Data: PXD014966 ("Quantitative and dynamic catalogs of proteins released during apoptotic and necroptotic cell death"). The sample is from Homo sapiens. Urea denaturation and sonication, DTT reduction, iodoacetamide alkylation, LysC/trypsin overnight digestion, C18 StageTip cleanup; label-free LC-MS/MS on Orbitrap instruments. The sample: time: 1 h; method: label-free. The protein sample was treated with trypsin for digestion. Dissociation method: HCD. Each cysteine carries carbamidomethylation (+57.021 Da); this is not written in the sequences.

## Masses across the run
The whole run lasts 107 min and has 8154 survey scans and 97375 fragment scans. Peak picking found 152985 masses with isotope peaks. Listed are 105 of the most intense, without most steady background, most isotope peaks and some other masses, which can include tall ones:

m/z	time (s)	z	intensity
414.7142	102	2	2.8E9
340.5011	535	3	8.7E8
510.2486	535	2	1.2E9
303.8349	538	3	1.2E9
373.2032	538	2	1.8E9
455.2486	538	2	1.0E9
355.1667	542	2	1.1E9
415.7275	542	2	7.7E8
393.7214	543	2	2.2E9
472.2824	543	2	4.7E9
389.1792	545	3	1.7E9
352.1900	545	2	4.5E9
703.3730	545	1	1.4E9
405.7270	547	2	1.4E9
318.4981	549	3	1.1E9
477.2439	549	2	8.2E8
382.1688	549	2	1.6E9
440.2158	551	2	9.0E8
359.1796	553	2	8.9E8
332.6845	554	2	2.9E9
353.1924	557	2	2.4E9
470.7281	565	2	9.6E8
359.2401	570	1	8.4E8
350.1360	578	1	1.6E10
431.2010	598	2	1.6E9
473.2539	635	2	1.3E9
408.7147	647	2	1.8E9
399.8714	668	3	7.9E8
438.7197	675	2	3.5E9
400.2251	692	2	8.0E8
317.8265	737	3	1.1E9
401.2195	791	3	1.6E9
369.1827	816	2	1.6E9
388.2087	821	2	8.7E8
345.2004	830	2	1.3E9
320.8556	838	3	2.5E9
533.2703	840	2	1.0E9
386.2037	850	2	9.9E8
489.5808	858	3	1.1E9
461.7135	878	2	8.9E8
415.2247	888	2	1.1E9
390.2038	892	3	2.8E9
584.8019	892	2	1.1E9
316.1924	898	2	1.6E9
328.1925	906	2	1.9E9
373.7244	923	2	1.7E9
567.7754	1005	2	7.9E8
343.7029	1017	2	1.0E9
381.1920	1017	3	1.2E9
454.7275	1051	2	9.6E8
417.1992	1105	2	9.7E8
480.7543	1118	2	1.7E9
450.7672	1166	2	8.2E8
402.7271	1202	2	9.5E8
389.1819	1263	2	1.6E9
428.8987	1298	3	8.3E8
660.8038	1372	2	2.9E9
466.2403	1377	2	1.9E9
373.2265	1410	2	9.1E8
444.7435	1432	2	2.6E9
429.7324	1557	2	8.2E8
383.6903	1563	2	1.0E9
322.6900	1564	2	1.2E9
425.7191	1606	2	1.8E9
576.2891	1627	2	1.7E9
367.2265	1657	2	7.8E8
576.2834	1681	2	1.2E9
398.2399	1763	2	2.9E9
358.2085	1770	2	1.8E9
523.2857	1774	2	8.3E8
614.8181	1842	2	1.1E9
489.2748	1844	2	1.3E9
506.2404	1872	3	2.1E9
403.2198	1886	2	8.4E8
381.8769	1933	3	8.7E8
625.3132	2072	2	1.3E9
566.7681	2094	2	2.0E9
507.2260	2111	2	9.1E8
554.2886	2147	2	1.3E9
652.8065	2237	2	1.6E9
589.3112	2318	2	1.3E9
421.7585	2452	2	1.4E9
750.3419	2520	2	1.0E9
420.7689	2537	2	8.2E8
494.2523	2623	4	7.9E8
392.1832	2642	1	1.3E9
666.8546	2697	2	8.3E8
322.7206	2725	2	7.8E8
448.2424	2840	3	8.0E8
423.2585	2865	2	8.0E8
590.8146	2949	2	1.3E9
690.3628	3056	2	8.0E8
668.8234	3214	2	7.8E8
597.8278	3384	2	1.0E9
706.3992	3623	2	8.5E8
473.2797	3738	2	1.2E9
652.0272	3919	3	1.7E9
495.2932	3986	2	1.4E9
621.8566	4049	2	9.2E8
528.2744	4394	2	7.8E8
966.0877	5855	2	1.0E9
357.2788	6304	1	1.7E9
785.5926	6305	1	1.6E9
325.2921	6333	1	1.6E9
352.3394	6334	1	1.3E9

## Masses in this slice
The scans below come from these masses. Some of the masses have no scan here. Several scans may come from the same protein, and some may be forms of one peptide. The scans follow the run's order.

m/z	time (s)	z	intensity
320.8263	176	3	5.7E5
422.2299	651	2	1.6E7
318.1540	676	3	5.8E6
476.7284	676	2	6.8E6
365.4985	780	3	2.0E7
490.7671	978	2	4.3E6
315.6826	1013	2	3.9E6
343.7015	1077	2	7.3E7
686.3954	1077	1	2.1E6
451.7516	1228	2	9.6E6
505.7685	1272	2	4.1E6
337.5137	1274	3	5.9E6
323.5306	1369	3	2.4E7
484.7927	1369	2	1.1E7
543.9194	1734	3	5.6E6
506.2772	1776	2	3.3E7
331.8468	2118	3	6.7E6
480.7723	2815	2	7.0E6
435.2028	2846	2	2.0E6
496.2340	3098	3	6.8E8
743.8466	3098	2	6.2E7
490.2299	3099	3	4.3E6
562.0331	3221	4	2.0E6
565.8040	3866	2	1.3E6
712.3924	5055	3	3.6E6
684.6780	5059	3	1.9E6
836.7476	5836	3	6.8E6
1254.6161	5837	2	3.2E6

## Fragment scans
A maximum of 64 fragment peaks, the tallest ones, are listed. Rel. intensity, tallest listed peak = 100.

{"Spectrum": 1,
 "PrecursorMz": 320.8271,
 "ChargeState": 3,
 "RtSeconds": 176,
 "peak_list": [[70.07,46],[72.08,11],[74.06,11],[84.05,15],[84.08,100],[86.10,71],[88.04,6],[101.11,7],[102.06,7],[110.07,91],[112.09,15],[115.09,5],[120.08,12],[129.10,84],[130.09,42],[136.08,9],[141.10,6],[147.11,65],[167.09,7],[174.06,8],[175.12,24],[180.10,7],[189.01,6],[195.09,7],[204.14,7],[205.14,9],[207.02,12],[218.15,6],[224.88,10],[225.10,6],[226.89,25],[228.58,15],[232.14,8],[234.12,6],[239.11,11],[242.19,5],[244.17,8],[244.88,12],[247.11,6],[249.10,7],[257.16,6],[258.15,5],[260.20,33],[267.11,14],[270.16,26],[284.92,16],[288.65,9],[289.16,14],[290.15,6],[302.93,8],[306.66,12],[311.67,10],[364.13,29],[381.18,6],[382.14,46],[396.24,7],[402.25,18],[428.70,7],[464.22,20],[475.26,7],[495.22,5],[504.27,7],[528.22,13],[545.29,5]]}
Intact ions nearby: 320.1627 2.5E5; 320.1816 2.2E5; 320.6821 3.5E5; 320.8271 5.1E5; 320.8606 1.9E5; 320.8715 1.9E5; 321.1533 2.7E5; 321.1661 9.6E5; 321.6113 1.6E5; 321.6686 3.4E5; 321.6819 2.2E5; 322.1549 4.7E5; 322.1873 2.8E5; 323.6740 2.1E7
Identified fragments: 147.11 y1, 74.06 y1^2+, 475.26 y4, 306.66 y5^2+, 129.10 y1-18, 130.09 y1-17, 428.70 y7-17^2+, 84.08 Imm-K-17, 88.04 Imm-D, 101.11 Imm-K, 110.07 Imm-H, 112.09 Imm-R-17, 120.08 Imm-F
Shortlist:
- SNFHDGRK [uncertain, 50%]
- none of these [uncertain, 50%]

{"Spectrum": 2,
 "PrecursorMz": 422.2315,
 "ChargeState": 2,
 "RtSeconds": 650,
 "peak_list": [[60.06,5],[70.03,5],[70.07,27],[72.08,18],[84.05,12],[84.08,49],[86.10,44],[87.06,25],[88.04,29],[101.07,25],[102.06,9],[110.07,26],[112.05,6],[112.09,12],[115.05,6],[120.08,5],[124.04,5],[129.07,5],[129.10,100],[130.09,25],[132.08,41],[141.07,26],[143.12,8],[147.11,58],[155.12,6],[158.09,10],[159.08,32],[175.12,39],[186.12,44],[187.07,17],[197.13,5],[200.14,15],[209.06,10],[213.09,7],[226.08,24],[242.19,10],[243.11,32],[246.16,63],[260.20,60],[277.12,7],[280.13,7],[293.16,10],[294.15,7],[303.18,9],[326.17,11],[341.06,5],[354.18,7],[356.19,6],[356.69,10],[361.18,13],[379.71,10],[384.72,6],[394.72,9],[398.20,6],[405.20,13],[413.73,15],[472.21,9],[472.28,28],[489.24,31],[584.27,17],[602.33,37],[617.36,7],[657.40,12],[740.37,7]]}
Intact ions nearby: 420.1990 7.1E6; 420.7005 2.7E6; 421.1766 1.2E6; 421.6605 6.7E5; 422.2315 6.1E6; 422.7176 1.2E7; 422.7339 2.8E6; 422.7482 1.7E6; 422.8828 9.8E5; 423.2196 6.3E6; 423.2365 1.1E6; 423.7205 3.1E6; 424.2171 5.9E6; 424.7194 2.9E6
Identified fragments: 147.11 y1, 260.20 y2, 472.28 y4, 657.40 y6, 187.07 b2, 584.27 b6, 129.10 y1-18, 130.09 y1-17, 242.19 y2-18, 384.72 y7-18^2+, 226.08 b3-18, 354.18 b4-18, 159.08 a2, 326.17 int. PDL, 398.20 int. GKPD, 70.07 Imm-P, 84.05 Imm-E-18, 84.08 Imm-K-17, 86.10 Imm-L/I, 88.04 Imm-D, 102.06 Imm-E
Shortlist:
- GEGKPDLK [secure, 98%]

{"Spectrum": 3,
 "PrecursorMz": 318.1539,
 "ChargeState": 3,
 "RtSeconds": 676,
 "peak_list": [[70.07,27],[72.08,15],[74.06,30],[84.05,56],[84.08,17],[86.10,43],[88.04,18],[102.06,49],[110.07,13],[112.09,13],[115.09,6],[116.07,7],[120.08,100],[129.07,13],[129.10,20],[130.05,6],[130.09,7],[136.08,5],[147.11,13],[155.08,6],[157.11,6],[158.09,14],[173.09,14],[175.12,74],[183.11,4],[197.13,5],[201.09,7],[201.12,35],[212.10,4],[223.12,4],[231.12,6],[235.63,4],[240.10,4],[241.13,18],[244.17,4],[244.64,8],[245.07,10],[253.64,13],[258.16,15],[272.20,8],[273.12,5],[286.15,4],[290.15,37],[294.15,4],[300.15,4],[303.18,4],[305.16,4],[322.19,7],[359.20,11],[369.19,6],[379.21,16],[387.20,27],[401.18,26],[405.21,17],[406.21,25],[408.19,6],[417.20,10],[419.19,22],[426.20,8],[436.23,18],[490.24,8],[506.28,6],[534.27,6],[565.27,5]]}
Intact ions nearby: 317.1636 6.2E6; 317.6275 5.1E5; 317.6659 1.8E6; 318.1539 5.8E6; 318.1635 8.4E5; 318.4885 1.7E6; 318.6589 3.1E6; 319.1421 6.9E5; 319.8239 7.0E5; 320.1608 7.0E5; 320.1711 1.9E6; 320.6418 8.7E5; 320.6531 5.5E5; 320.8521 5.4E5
Identified fragments: 175.12 y1, 290.15 y2, 419.19 y3, 426.20 y6^2+, 258.16 b2, 387.20 b3, 534.27 b4, 157.11 y1-18, 158.09 y1-17, 273.12 y2-17, 401.18 y3-18, 201.09 y3-18^2+, 417.20 y6-18^2+, 241.13 b2-17, 369.19 b3-18, 74.06 a1, 359.20 a3, 506.28 a4, 286.15 int. RE, 84.05 Imm-E-18, 88.04 Imm-D, 102.06 Imm-E, 112.09 Imm-R-17, 120.08 Imm-F
Shortlist:
- TREFEDR [secure, 99%]

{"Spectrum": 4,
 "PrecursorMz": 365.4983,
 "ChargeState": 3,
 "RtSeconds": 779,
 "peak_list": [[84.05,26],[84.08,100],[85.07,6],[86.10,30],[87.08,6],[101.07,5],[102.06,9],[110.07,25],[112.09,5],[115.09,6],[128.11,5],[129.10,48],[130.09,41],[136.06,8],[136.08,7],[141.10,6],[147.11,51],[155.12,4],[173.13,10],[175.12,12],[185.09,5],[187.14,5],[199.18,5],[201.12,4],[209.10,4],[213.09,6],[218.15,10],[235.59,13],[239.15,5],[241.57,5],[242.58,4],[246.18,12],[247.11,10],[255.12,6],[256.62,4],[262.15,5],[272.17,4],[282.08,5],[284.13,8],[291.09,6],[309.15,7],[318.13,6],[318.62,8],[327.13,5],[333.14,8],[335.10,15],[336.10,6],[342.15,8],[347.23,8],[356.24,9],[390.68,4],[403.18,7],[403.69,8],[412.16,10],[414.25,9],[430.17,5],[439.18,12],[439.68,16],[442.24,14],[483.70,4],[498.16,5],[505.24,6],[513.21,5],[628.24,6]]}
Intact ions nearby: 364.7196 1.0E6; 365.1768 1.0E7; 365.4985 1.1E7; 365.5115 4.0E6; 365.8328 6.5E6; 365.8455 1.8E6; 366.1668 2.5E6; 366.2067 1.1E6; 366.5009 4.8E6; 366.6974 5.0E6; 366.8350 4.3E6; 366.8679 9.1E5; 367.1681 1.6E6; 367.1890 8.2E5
Identified fragments: 147.11 y1, 218.15 y2, 333.14 b6^2+, 439.18 b8^2+, 129.10 y1-18, 130.09 y1-17, 201.12 y2-17, 239.15 b2-17, 430.17 b8-18^2+, 84.08 Imm-K-17, 112.09 Imm-R-17
Shortlist:
- VRGEVAPDAK plus an iron(III) ion in place of three protons (+52.911 Da), site not determined [outside chance, 25%]
- none of these [favoured, 75%]

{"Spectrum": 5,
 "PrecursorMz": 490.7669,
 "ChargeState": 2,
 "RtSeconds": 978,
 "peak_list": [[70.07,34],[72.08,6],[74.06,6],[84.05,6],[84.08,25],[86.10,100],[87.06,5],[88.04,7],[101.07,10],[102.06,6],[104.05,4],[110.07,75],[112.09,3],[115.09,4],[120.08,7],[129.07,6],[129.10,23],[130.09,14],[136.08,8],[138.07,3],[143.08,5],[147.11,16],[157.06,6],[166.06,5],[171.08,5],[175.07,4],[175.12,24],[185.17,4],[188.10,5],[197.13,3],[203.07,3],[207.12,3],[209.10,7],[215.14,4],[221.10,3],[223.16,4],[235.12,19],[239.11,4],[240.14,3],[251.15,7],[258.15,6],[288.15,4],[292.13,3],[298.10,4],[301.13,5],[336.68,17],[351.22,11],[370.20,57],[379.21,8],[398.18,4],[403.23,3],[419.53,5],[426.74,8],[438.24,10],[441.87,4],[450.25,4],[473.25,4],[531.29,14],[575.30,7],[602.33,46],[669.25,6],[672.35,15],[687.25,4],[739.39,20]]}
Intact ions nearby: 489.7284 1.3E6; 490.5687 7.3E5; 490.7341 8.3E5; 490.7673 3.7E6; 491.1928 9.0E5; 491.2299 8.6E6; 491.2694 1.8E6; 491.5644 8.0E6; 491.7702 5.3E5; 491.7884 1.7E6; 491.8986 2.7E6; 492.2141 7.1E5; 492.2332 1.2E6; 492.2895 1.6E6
Identified fragments: 175.12 y1, 531.29 y4, 602.33 y5, 739.39 y6, 370.20 y6^2+, 379.21 b3, 450.25 b4, 351.22 a3, 209.10 int. HA, 84.05 Imm-E-18, 86.10 Imm-L/I, 87.06 Imm-N, 101.07 Imm-Q, 102.06 Imm-E, 110.07 Imm-H, 112.09 Imm-R-17
Shortlist:
- LQHANELR [probable, 85%]
- none of these [outside chance, 15%]
Likely co-fragmented peptide: NTHCSSLPHYQK, 3+, precursor 491.23. Ions: 147.11 y1, 438.24 y3, 575.30 y4, 672.35 y5, 687.25 b6

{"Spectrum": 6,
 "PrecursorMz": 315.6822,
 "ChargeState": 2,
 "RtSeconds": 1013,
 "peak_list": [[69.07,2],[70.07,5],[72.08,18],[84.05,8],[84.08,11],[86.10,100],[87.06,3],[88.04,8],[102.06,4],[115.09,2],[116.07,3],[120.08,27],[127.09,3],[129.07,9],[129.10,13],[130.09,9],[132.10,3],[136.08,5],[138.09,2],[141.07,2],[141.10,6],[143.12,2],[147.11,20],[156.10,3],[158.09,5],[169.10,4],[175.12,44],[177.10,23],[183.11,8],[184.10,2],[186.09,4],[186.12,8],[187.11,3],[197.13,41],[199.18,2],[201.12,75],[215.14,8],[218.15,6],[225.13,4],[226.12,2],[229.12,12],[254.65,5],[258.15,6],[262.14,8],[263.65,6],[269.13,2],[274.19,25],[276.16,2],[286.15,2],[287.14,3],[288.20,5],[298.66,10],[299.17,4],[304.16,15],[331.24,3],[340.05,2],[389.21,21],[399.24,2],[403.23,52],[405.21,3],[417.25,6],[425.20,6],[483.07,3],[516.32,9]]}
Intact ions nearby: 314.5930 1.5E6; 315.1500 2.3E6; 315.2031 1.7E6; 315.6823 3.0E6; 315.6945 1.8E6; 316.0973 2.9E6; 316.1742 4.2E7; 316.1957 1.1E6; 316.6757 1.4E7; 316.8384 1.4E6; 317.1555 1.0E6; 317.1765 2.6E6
Identified fragments: none
Shortlist: unassigned

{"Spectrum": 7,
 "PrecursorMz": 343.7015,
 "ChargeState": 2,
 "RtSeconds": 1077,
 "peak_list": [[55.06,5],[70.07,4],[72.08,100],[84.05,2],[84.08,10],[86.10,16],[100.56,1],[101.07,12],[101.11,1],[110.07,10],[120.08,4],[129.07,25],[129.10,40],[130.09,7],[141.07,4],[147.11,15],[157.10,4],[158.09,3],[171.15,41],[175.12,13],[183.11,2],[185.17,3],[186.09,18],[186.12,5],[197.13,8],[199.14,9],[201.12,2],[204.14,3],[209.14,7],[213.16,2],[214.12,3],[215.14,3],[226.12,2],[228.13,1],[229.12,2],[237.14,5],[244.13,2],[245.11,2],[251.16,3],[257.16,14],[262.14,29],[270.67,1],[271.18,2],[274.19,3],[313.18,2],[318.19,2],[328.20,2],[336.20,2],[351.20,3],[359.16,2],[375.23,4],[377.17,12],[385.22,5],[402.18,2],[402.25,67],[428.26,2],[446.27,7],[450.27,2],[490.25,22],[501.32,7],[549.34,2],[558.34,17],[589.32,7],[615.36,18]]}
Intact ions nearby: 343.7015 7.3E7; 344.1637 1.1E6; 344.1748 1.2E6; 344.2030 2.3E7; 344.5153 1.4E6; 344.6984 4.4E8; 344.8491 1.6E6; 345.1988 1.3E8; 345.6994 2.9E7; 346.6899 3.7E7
Identified fragments: 175.12 y1, 402.25 y4, 501.32 y5, 251.16 y5^2+, 558.34 y6, 615.36 y7, 129.07 b2, 186.09 b3, 271.18 y2-17, 328.20 y3-17, 385.22 y4-17, 101.07 a2, 158.09 a3, 129.10 int. GV-28, 157.10 int. GV, 214.12 int. GGV, 228.13 int. GGL, 72.08 Imm-V, 86.10 Imm-L/I
Shortlist:
- AGGVGGLR [secure, 98%]

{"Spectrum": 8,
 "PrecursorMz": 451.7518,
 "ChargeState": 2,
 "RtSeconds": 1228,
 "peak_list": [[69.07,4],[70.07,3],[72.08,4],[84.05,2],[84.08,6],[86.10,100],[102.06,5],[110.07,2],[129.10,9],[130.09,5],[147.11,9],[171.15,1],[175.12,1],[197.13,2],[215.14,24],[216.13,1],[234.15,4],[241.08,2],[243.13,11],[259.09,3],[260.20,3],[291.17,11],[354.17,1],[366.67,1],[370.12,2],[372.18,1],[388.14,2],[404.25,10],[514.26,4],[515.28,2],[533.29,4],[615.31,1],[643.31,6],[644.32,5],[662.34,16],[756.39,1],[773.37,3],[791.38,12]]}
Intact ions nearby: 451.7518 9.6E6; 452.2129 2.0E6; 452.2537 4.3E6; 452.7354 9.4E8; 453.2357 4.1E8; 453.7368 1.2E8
Identified fragments: 147.11 y1, 260.20 y2, 259.09 b2, 388.14 b3, 643.31 b5, 756.39 b6, 129.10 y1-18, 130.09 y1-17, 241.08 b2-18, 370.12 b3-18, 102.06 a1, 615.31 a5, 514.26 int. EERV, 72.08 Imm-V, 84.05 Imm-E-18, 84.08 Imm-K-17, 86.10 Imm-L/I
Shortlist:
- EEERVLK [uncertain, 50%]
- RLDEELK [outside chance, 5%]
- none of these [uncertain, 45%]

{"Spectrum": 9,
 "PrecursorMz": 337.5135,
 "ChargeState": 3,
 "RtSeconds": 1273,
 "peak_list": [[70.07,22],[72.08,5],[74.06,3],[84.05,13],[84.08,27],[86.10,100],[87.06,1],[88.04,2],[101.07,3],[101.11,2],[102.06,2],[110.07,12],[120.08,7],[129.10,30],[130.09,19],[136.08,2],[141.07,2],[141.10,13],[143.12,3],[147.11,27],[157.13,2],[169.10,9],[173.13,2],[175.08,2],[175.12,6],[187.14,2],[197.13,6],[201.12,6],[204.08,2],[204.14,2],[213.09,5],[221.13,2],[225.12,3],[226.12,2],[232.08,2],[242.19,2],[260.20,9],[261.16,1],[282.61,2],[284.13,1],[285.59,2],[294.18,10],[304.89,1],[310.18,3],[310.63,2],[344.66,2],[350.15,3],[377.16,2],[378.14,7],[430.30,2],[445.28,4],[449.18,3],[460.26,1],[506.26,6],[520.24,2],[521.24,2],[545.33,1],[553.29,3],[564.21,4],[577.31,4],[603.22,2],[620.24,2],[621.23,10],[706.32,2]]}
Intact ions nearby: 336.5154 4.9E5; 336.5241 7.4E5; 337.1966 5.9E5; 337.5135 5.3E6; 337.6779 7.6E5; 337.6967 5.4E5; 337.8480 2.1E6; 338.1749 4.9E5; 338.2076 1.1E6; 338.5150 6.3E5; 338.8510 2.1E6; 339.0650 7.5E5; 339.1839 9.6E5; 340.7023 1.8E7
Identified fragments: 147.11 y1, 74.06 y1^2+, 260.20 y2, 187.14 y3^2+, 430.30 y4, 545.33 y5, 129.10 y1-18, 130.09 y1-17, 242.19 y2-18, 377.16 b3-18, 378.14 b3-17, 449.18 b4-17, 564.21 b5-17, 282.61 b5-17^2+, 620.24 b6-18, 621.23 b6-17, 310.63 b6-18^2+, 101.07 a1, 84.05 Imm-E-18, 84.08 Imm-K-17, 86.10 Imm-L/I, 88.04 Imm-D, 101.11 Imm-K, 102.06 Imm-E, 110.07 Imm-H
Shortlist:
- QEHADGLLK [secure, 99%]

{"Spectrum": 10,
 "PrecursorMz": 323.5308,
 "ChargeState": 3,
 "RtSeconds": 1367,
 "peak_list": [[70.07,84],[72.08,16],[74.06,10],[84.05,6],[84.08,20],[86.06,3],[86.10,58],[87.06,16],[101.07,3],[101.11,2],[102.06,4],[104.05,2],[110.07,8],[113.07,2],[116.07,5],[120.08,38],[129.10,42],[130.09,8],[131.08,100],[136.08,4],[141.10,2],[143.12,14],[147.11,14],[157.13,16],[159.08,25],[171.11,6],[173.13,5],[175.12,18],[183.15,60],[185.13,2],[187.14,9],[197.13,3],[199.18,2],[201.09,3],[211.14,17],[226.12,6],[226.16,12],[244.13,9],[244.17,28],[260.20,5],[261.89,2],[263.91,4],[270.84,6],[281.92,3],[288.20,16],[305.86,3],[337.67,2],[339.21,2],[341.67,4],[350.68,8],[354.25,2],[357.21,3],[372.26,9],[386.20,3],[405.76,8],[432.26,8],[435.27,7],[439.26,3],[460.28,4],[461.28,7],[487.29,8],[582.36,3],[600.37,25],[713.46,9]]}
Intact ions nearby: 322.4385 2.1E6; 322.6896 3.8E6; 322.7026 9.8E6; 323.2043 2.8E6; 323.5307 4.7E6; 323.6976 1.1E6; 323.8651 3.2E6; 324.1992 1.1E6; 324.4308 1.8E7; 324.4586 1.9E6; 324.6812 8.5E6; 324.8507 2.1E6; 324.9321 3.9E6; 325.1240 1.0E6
Identified fragments: 147.11 y1, 74.06 y1^2+, 244.17 y2, 372.26 y3, 487.29 y4, 600.37 y5, 713.46 y6, 405.76 y7^2+, 270.84 y7^3+, 159.08 b2, 129.10 y1-18, 130.09 y1-17, 226.16 y2-18, 354.25 y3-18, 582.36 y5-18, 131.08 a2, 183.15 int. PI-28, 211.14 int. PI, 244.13 int. DK, 357.21 int. LDK, 439.26 int. PILD, 70.07 Imm-P, 84.08 Imm-K-17, 86.10 Imm-L/I, 101.11 Imm-K
Shortlist:
- SAPILDKPK [secure, 99%]

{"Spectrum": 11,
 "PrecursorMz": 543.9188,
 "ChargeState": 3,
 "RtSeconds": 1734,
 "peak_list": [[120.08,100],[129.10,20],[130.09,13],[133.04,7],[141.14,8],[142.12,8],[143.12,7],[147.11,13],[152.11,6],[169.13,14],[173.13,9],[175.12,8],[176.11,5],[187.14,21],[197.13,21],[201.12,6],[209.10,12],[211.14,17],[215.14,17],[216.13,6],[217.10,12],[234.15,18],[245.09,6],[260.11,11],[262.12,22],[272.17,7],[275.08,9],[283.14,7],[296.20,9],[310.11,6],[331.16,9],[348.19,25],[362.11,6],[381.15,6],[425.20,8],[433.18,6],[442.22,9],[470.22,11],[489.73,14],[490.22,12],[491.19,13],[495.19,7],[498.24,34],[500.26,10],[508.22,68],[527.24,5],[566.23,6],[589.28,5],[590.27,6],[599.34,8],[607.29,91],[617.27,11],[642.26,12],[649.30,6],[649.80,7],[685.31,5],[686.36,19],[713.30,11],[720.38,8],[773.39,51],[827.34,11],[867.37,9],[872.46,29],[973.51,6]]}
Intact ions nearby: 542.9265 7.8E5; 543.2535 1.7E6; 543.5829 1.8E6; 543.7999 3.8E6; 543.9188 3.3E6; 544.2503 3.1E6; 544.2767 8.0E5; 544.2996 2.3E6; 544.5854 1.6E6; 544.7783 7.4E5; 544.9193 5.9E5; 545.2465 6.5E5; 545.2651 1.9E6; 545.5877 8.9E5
Identified fragments: 147.11 y1, 234.15 y2, 348.19 y3, 508.22 y4, 607.29 y5, 649.30 y12^2+, 262.12 b2, 470.22 b4, 527.24 b5, 642.26 b6, 713.30 b7, 827.34 b8, 129.10 y1-18, 130.09 y1-17, 216.13 y2-18, 331.16 y3-17, 491.19 y4-17, 589.28 y5-18, 590.27 y5-17, 245.09 b2-17, 442.22 a4, 685.31 a7, 169.13 int. T(-18.01)I-28, 197.13 int. T(-18.01)I, 209.10 int. AH, 260.11 int. VC, 275.08 int. CN, 296.20 int. T(-18.01)IV, 310.11 int. HGD, 362.11 int. CNS, 381.15 int. AHGD, 120.08 Imm-F, 133.04 Imm-C(cam), 649.80 y12^2+ M+1
Shortlist:
- FNAHGDANT(-18.01)IVCNSK [probable, 90%]

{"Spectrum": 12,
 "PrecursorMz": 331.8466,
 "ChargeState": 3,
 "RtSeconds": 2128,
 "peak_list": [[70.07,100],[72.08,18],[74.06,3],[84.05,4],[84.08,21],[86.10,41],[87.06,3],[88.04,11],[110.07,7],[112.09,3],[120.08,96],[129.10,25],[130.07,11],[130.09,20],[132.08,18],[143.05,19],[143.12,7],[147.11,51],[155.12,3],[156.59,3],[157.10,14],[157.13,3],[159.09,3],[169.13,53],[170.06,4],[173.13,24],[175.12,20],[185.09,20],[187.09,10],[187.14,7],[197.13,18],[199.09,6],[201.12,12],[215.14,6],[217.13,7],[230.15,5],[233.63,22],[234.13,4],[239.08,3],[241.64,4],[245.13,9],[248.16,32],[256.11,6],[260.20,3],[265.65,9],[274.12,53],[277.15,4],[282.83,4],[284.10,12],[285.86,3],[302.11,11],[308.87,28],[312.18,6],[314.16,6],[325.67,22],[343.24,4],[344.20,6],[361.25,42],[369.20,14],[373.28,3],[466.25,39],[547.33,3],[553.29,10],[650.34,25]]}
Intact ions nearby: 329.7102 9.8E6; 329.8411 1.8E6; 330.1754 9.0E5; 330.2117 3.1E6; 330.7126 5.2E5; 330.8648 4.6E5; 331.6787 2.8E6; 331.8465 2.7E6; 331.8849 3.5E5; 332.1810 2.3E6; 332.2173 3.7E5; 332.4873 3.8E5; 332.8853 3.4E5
Identified fragments: 175.12 y1, 312.18 y2, 156.59 y2^2+, 369.20 y3, 466.25 y4, 233.63 y4^2+, 553.29 y5, 277.15 y5^2+, 650.34 y6, 325.67 y6^2+, 282.83 y8^3+, 245.13 b2, 344.20 b3, 217.13 a2, 70.07 Imm-P, 72.08 Imm-V, 110.07 Imm-H, 112.09 Imm-R-17, 120.08 Imm-F
Shortlist:
- FPVPSPGHR [secure, 99%]

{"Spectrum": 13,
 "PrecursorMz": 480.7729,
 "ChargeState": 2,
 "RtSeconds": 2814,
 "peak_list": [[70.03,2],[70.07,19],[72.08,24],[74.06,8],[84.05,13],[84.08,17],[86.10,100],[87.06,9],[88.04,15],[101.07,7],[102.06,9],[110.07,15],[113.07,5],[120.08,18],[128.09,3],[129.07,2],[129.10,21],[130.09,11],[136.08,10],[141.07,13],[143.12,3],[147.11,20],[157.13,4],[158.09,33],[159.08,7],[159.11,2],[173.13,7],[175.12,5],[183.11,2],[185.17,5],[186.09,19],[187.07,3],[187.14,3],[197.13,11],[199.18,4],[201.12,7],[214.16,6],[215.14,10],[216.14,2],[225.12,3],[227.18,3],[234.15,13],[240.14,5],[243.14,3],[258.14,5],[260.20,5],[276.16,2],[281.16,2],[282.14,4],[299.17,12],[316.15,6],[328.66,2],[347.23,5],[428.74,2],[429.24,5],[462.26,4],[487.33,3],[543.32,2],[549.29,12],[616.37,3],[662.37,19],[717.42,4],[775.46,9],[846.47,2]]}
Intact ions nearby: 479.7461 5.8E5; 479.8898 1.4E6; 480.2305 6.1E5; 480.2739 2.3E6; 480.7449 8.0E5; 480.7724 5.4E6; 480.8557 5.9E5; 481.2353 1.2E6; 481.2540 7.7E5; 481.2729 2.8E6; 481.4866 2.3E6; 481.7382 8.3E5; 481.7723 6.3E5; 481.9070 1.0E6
Identified fragments: 147.11 y1, 234.15 y2, 347.23 y3, 462.26 y4, 549.29 y5, 662.37 y6, 775.46 y7, 186.09 b2, 299.17 b3, 129.10 y1-18, 130.09 y1-17, 216.14 y2-18, 281.16 b3-18, 282.14 b3-17, 87.06 a1, 158.09 a2, 173.13 int. LS-28, 183.11 int. LS-18, 199.18 int. LL-28, 201.12 int. LS, 227.18 int. LL, 316.15 int. LSD, 429.24 int. LLSD, 84.08 Imm-K-17, 86.10 Imm-L/I, 88.04 Imm-D
Shortlist:
- NALLSDISK [secure, 99%]

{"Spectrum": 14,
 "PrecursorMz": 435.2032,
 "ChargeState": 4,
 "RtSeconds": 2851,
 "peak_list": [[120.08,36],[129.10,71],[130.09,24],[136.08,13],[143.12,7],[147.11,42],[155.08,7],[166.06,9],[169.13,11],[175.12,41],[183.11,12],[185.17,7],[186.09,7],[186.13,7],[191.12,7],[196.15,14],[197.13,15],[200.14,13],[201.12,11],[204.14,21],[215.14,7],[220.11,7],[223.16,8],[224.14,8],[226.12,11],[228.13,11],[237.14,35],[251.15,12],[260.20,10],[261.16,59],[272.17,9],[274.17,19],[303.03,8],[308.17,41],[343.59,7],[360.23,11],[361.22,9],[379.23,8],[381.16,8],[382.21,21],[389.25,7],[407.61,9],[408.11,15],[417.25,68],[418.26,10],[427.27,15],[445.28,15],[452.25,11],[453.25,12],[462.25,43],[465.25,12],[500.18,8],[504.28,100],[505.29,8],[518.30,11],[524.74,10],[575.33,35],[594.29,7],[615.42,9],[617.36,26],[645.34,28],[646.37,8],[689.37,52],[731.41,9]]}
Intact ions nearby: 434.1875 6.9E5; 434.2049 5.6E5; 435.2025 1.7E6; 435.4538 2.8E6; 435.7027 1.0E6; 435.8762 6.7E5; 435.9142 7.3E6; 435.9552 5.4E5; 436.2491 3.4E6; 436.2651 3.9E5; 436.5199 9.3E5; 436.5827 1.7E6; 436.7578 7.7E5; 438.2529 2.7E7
Identified fragments: 147.11 y1, 260.20 y2, 445.28 y4, 407.61 b6^2+, 129.10 y1-18, 130.09 y1-17, 427.27 y4-18
Shortlist:
- NHDHQEIAVPVANLK with an iron(III) ion in place of three protons (+52.911 Da) (unlocalised) [uncertain, 40%]
- none of these [uncertain, 60%]

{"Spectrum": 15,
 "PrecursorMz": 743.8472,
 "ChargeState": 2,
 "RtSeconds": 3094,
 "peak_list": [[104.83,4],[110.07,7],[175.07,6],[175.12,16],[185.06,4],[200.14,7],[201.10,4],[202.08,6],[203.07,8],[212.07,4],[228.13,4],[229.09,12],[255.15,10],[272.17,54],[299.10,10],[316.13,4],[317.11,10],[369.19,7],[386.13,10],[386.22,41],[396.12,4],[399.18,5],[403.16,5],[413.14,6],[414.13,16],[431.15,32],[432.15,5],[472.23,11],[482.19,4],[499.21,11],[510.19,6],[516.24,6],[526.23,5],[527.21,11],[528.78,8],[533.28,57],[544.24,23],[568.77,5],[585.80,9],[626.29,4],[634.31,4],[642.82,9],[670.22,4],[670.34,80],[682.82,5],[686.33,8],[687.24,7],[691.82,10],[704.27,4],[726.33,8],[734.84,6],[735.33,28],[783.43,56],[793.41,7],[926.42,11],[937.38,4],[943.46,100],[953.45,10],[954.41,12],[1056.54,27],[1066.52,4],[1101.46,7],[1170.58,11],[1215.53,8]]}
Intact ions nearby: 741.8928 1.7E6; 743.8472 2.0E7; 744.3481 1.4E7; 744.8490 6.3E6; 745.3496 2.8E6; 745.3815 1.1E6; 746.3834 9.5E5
Identified fragments: 175.12 y1, 272.17 y2, 386.22 y3, 533.28 y4, 670.34 y5, 783.43 y6, 943.46 y7, 472.23 y7^2+, 1056.54 y8, 528.78 y8^2+, 1170.58 y9, 585.80 y9^2+, 642.82 y10^2+, 686.33 y11^2+, 203.07 b2, 317.11 b3, 431.15 b4, 544.24 b5, 704.27 b6, 954.41 b8, 1215.53 b10, 255.15 y2-17, 369.19 y3-17, 634.31 y10-17^2+, 185.06 b2-18, 299.10 b3-18, 413.14 b4-18, 414.13 b4-17, 526.23 b5-18, 527.21 b5-17, 687.24 b6-17, 937.38 b8-17, 175.07 a2, 403.16 a4, 516.24 a5, 926.42 a8, 734.84 precursor-18^2+, 735.33 precursor-17^2+, 200.14 int. NL-28, 201.10 int. NN-28, 202.08 int. SN, 228.13 int. NL, 229.09 int. NN, 316.13 int. SNN, 399.18 int. HFN, 110.07 Imm-H
Shortlist:
- DSNNLCLHFNPR [secure, 99%]

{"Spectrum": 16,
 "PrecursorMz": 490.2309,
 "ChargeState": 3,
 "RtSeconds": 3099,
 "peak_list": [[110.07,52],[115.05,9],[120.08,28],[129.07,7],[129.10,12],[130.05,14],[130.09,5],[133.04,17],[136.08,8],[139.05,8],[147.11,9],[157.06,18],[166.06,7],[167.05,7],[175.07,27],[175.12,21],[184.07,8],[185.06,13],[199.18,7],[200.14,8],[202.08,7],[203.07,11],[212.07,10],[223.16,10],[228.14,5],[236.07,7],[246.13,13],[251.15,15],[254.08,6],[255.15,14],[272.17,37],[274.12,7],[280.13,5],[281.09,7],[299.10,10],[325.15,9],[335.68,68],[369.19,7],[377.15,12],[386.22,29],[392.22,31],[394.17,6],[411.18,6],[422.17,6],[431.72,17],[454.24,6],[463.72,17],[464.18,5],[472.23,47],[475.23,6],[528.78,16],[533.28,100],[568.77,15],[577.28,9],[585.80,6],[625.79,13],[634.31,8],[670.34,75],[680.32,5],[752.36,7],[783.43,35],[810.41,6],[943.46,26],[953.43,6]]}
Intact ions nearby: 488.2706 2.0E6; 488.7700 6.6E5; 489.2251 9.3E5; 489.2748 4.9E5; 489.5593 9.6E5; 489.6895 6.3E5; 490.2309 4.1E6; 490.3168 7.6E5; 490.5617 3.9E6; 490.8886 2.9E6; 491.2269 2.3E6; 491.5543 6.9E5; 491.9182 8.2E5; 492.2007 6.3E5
Relative to scan 15, this peptide measures about 18.01 Da lighter. The peaks in common include scan 15's y3, y4, y5, y6, y7, y7^2+, y8^2+ and y9^2+. Moved by the same mass: scan 15's b2 to 185.06, b3 to 299.10.
Identified fragments: 175.12 y1, 272.17 y2, 386.22 y3, 533.28 y4, 670.34 y5, 335.68 y5^2+, 783.43 y6, 392.22 y6^2+, 943.46 y7, 472.23 y7^2+, 528.78 y8^2+, 585.80 y9^2+, 185.06 b2, 299.10 b3, 255.15 y2-17, 369.19 y3-17, 463.72 y7-17^2+, 577.28 y9-17^2+, 634.31 y10-17^2+, 167.05 b2-18, 281.09 b3-18, 157.06 a2, 184.07 int. SN-18, 200.14 int. NL-28, 202.08 int. SN, 223.16 int. LH-28, 228.14 int. NL, 246.13 int. LC-28, 251.15 int. LH, 274.12 int. LC, 411.18 int. CLH, 110.07 Imm-H, 120.08 Imm-F, 133.04 Imm-C(cam)
Shortlist:
- D(-18.01)SNNLCLHFNPR [favoured, 65%]
- DS(-18.01)NNLCLHFNPR [outside chance, 25%]

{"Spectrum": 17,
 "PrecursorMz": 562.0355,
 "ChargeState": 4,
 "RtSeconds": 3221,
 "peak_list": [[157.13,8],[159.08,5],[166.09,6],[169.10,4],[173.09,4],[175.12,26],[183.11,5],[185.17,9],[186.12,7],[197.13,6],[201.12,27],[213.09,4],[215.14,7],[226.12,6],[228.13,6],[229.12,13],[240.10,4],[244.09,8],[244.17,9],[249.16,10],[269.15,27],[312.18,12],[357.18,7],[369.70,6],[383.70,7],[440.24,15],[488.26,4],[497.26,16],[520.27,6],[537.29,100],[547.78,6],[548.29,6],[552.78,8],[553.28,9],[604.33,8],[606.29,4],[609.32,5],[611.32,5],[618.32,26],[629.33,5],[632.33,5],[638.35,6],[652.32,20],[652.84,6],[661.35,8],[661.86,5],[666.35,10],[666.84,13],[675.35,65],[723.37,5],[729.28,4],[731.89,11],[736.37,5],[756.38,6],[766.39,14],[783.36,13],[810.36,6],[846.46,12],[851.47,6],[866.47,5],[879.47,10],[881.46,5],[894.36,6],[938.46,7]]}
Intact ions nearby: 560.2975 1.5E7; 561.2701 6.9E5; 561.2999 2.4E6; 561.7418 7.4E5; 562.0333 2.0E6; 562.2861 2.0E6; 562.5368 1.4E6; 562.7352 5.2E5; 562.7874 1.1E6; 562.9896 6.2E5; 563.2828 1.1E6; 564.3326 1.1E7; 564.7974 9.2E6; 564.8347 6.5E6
Identified fragments: 175.12 y1, 312.18 y2, 440.24 y3, 537.29 y4, 269.15 y4^2+, 652.32 y5, 783.36 y6, 629.33 b5, 766.39 b6, 383.70 b6^2+, 879.47 b7, 497.26 b8^2+, 618.32 b10^2+, 675.35 b11^2+, 731.89 b12^2+, 488.26 b12^3+, 520.27 y4-17, 611.32 b5-18, 552.78 b9-18^2+, 609.32 b10-18^2+, 666.35 b11-18^2+, 666.84 b11-17^2+, 215.14 a2, 851.47 a7, 213.09 int. DP, 226.12 int. PQ, 228.13 int. LN, 244.09 int. NE, 357.18 int. LNE, 553.28 b9-18^2+ M+1
Shortlist:
- ELRETHLNELNIMDPQHR [secure, 99%]

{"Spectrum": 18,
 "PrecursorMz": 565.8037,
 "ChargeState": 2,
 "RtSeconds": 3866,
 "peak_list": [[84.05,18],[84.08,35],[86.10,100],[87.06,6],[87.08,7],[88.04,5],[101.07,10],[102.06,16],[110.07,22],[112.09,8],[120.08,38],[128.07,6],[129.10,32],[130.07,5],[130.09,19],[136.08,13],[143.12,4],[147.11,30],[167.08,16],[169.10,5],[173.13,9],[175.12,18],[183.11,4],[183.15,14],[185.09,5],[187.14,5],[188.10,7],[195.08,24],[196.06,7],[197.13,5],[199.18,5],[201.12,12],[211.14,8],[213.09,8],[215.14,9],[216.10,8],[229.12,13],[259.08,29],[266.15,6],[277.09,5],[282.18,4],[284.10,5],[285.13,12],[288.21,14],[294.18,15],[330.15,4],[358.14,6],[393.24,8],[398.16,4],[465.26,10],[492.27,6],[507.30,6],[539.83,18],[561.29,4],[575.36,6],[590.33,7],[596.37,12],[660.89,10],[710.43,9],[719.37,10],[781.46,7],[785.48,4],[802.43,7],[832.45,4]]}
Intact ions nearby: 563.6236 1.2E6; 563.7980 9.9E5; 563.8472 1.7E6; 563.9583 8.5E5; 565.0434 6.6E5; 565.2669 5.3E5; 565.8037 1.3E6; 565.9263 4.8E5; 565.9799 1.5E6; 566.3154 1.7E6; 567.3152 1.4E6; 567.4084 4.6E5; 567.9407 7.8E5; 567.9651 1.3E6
Identified fragments: 147.11 y1, 561.29 y5, 802.43 y7, 216.10 b2, 129.10 y1-18, 130.09 y1-17, 87.06 a1, 188.10 a2, 84.05 Imm-Q-17, 84.08 Imm-K-17, 86.10 Imm-L/I, 88.04 Imm-D, 101.07 Imm-Q
Shortlist:
- NTLLQDLADK [favoured, 65%]
- none of these [outside chance, 35%]

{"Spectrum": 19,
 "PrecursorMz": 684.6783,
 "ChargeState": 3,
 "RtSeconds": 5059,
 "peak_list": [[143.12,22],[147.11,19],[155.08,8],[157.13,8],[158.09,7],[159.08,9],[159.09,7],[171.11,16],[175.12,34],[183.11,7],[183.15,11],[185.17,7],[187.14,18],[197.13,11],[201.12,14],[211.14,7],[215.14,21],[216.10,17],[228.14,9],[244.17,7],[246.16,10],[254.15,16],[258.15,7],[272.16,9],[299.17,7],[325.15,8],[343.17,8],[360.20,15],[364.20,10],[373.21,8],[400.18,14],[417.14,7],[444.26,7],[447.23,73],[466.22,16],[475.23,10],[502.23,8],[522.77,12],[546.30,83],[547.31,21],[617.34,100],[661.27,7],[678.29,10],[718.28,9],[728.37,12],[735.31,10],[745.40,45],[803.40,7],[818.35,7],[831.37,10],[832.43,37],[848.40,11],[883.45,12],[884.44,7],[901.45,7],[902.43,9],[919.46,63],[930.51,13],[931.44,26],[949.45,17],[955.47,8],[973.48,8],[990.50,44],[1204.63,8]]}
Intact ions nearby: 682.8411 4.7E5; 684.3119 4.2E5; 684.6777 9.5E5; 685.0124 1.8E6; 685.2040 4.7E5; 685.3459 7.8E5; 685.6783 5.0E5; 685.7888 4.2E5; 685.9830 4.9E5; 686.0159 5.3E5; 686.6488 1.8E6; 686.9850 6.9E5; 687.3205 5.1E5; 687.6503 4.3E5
Identified fragments: 175.12 y1, 246.16 y2, 360.20 y3, 447.23 y4, 546.30 y5, 617.34 y6, 745.40 y7, 832.43 y8, 919.46 y9, 990.50 y10, 1204.63 y12, 884.44 y17^2+, 171.11 b2, 400.18 b4, 678.29 b6, 735.31 b7, 848.40 b8, 949.45 b9, 158.09 y1-17, 343.17 y3-17, 728.37 y7-17, 364.20 y7-18^2+, 901.45 y9-18, 902.43 y9-17, 661.27 b6-17, 718.28 b7-17, 831.37 b8-17, 931.44 b9-18, 143.12 a2, 159.08 int. AS, 187.14 int. IT-28, 197.13 int. IT-18, 215.14 int. IT, 216.10 int. SQ, 254.15 int. GIT-18, 258.15 int. AVS, 272.16 int. GIT, 299.17 int. QAV
Shortlist:
- LGNDFMGITLASSQAVSNAR [secure, 99%]

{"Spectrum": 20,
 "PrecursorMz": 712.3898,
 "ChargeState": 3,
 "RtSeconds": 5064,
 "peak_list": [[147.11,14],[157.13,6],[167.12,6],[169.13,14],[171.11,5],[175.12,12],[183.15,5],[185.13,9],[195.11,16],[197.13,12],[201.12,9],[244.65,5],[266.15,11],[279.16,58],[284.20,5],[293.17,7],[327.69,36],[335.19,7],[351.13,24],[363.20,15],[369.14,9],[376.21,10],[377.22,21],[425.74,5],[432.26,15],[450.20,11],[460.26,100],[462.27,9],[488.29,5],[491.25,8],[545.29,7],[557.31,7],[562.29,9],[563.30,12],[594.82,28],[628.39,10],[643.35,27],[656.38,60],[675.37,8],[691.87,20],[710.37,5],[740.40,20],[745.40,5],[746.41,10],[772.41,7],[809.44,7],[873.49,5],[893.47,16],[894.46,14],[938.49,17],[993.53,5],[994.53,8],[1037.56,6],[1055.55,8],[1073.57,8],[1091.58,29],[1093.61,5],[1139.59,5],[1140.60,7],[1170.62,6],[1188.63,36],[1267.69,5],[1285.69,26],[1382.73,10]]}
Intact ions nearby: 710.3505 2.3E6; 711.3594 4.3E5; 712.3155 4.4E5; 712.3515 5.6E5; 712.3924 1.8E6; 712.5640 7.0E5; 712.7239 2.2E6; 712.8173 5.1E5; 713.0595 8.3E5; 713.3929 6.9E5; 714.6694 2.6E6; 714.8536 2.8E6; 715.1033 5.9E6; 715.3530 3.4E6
Identified fragments: 147.11 y1, 491.25 y4, 562.29 y5, 675.37 y6, 746.41 y7, 893.47 y8, 994.53 y9, 1091.58 y10, 1188.63 y11, 594.82 y11^2+, 1285.69 y12, 643.35 y12^2+, 1382.73 y13, 691.87 y13^2+, 740.40 y14^2+, 197.13 b2, 488.29 b5, 656.38 b7, 1073.57 y10-18, 1170.62 y11-18, 169.13 a2, 628.39 a7, 157.13 int. AL-28, 167.12 int. PP-28, 185.13 int. AL, 195.11 int. PP, 266.15 int. PPA, 363.20 int. PPPA, 460.26 int. PPPPA, 557.31 int. PPPPAP
Shortlist:
- PVPPPPAPPPPPTFALANTEK [secure, 99%]

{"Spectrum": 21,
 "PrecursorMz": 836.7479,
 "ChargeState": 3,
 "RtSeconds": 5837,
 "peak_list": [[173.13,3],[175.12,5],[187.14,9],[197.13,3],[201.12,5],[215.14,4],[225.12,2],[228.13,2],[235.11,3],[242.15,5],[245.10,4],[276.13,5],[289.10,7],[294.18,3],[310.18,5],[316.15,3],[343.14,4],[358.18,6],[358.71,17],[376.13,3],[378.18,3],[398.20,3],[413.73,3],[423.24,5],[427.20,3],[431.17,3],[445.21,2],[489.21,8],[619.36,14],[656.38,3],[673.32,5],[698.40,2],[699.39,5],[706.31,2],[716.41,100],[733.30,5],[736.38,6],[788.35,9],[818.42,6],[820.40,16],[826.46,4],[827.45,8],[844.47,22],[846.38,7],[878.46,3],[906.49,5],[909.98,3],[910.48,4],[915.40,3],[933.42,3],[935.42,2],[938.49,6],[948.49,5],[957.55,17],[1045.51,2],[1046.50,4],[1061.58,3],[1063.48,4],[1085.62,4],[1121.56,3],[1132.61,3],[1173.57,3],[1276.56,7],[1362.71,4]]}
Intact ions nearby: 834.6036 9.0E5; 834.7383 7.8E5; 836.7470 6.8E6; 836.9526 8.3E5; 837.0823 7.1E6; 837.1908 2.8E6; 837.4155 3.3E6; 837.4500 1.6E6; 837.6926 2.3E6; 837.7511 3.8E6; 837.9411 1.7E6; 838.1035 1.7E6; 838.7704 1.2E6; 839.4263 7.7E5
Identified fragments: 175.12 y1, 423.24 y3, 619.36 y5, 310.18 y5^2+, 716.41 y6, 358.71 y6^2+, 844.47 y7, 957.55 y8, 1085.62 y9, 201.12 b2, 489.21 b4, 733.30 b6, 933.42 b8, 1046.50 b9, 1276.56 b11, 698.40 y6-18, 699.39 y6-17, 826.46 y7-18, 827.45 y7-17, 413.73 y7-18^2+, 343.14 b3-18, 915.40 b8-18, 173.13 a2, 197.13 int. PV, 242.15 int. QL, 245.10 int. PM(+15.99), 276.13 int. FQ, 289.10 int. CQ, 294.18 int. PPV, 316.15 int. SLD, 358.18 int. PM(+15.99)L, 376.13 int. SCQ, 673.32 int. PM(+15.99)LSLD
Shortlist:
- LSCQPM(+15.99)LSLDDFQLQPPVTFR [secure, 99%]

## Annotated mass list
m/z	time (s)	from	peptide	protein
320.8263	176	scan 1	SNFHDGRK (uncertain)	FNBP1, if the peptide is right
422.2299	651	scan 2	GEGKPDLK	FNBP1
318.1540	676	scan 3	TREFEDR	CBFB
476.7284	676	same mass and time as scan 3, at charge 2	TREFEDR	CBFB
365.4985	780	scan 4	VRGEVAPDAK with an iron(III) ion in place of three protons (+52.911 Da) (unlocalised) (only a guess)	LGALS1, if the peptide is right
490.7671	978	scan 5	LQHANELR	CFAP45
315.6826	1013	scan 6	unknown	-
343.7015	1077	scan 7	AGGVGGLR	NPM3
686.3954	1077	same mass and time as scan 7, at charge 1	AGGVGGLR	NPM3
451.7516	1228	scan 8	EEERVLK (only a guess)	-
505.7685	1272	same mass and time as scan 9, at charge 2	QEHADGLLK	DDX46
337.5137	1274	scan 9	QEHADGLLK	DDX46
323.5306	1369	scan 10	SAPILDKPK	WIPF1
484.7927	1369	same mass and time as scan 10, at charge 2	SAPILDKPK	WIPF1
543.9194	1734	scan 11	FNAHGDANT(-18.01)IVCNSK	LGALS1
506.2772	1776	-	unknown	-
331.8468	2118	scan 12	FPVPSPGHR	WIPF1
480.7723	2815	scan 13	NALLSDISK	WIPF1
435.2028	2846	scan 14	NHDHQEIAVPVANLK and an iron(III) ion in place of three protons (+52.911 Da), position not fixed by the fragments (only a guess)	NPM3, if the peptide is right
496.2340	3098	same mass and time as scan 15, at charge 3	DSNNLCLHFNPR	LGALS1
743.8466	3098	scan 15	DSNNLCLHFNPR	LGALS1
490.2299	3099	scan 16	D(-18.01)SNNLCLHFNPR (site uncertain)	LGALS1
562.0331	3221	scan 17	ELRETHLNELNIMDPQHR	SASH3
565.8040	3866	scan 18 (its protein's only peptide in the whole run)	NTLLQDLADK (uncertain)	RNF135, if the peptide is right (rests on one peptide)
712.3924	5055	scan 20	PVPPPPAPPPPPTFALANTEK	WIPF1
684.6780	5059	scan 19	LGNDFMGITLASSQAVSNAR	GLOD4
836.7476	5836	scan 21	LSCQPM(+15.99)LSLDDFQLQPPVTFR	NPM3
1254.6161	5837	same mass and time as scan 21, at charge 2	LSCQPM(+15.99)LSLDDFQLQPPVTFR	NPM3

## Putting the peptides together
- Scans 7 and 21: 2 peptides of Nucleoplasmin-3 (NPM3, O75607). These scans cover residues 20-27 and 103-123 of its 178 residues. Scan 14 may belong here too.
- Scans 10, 12, 13 and 20: 4 peptides of WAS/WASL-interacting protein family member 1 (WIPF1, O43516). These scans cover residues 2-22, 34-42, 55-63 and 150-158 of its 503 residues.
- Scans 11, 15 and 16: 2 peptides of Galectin-1 (LGALS1, P09382). These scans cover residues 38-64 of its 135 residues. Scan 4 may belong here too.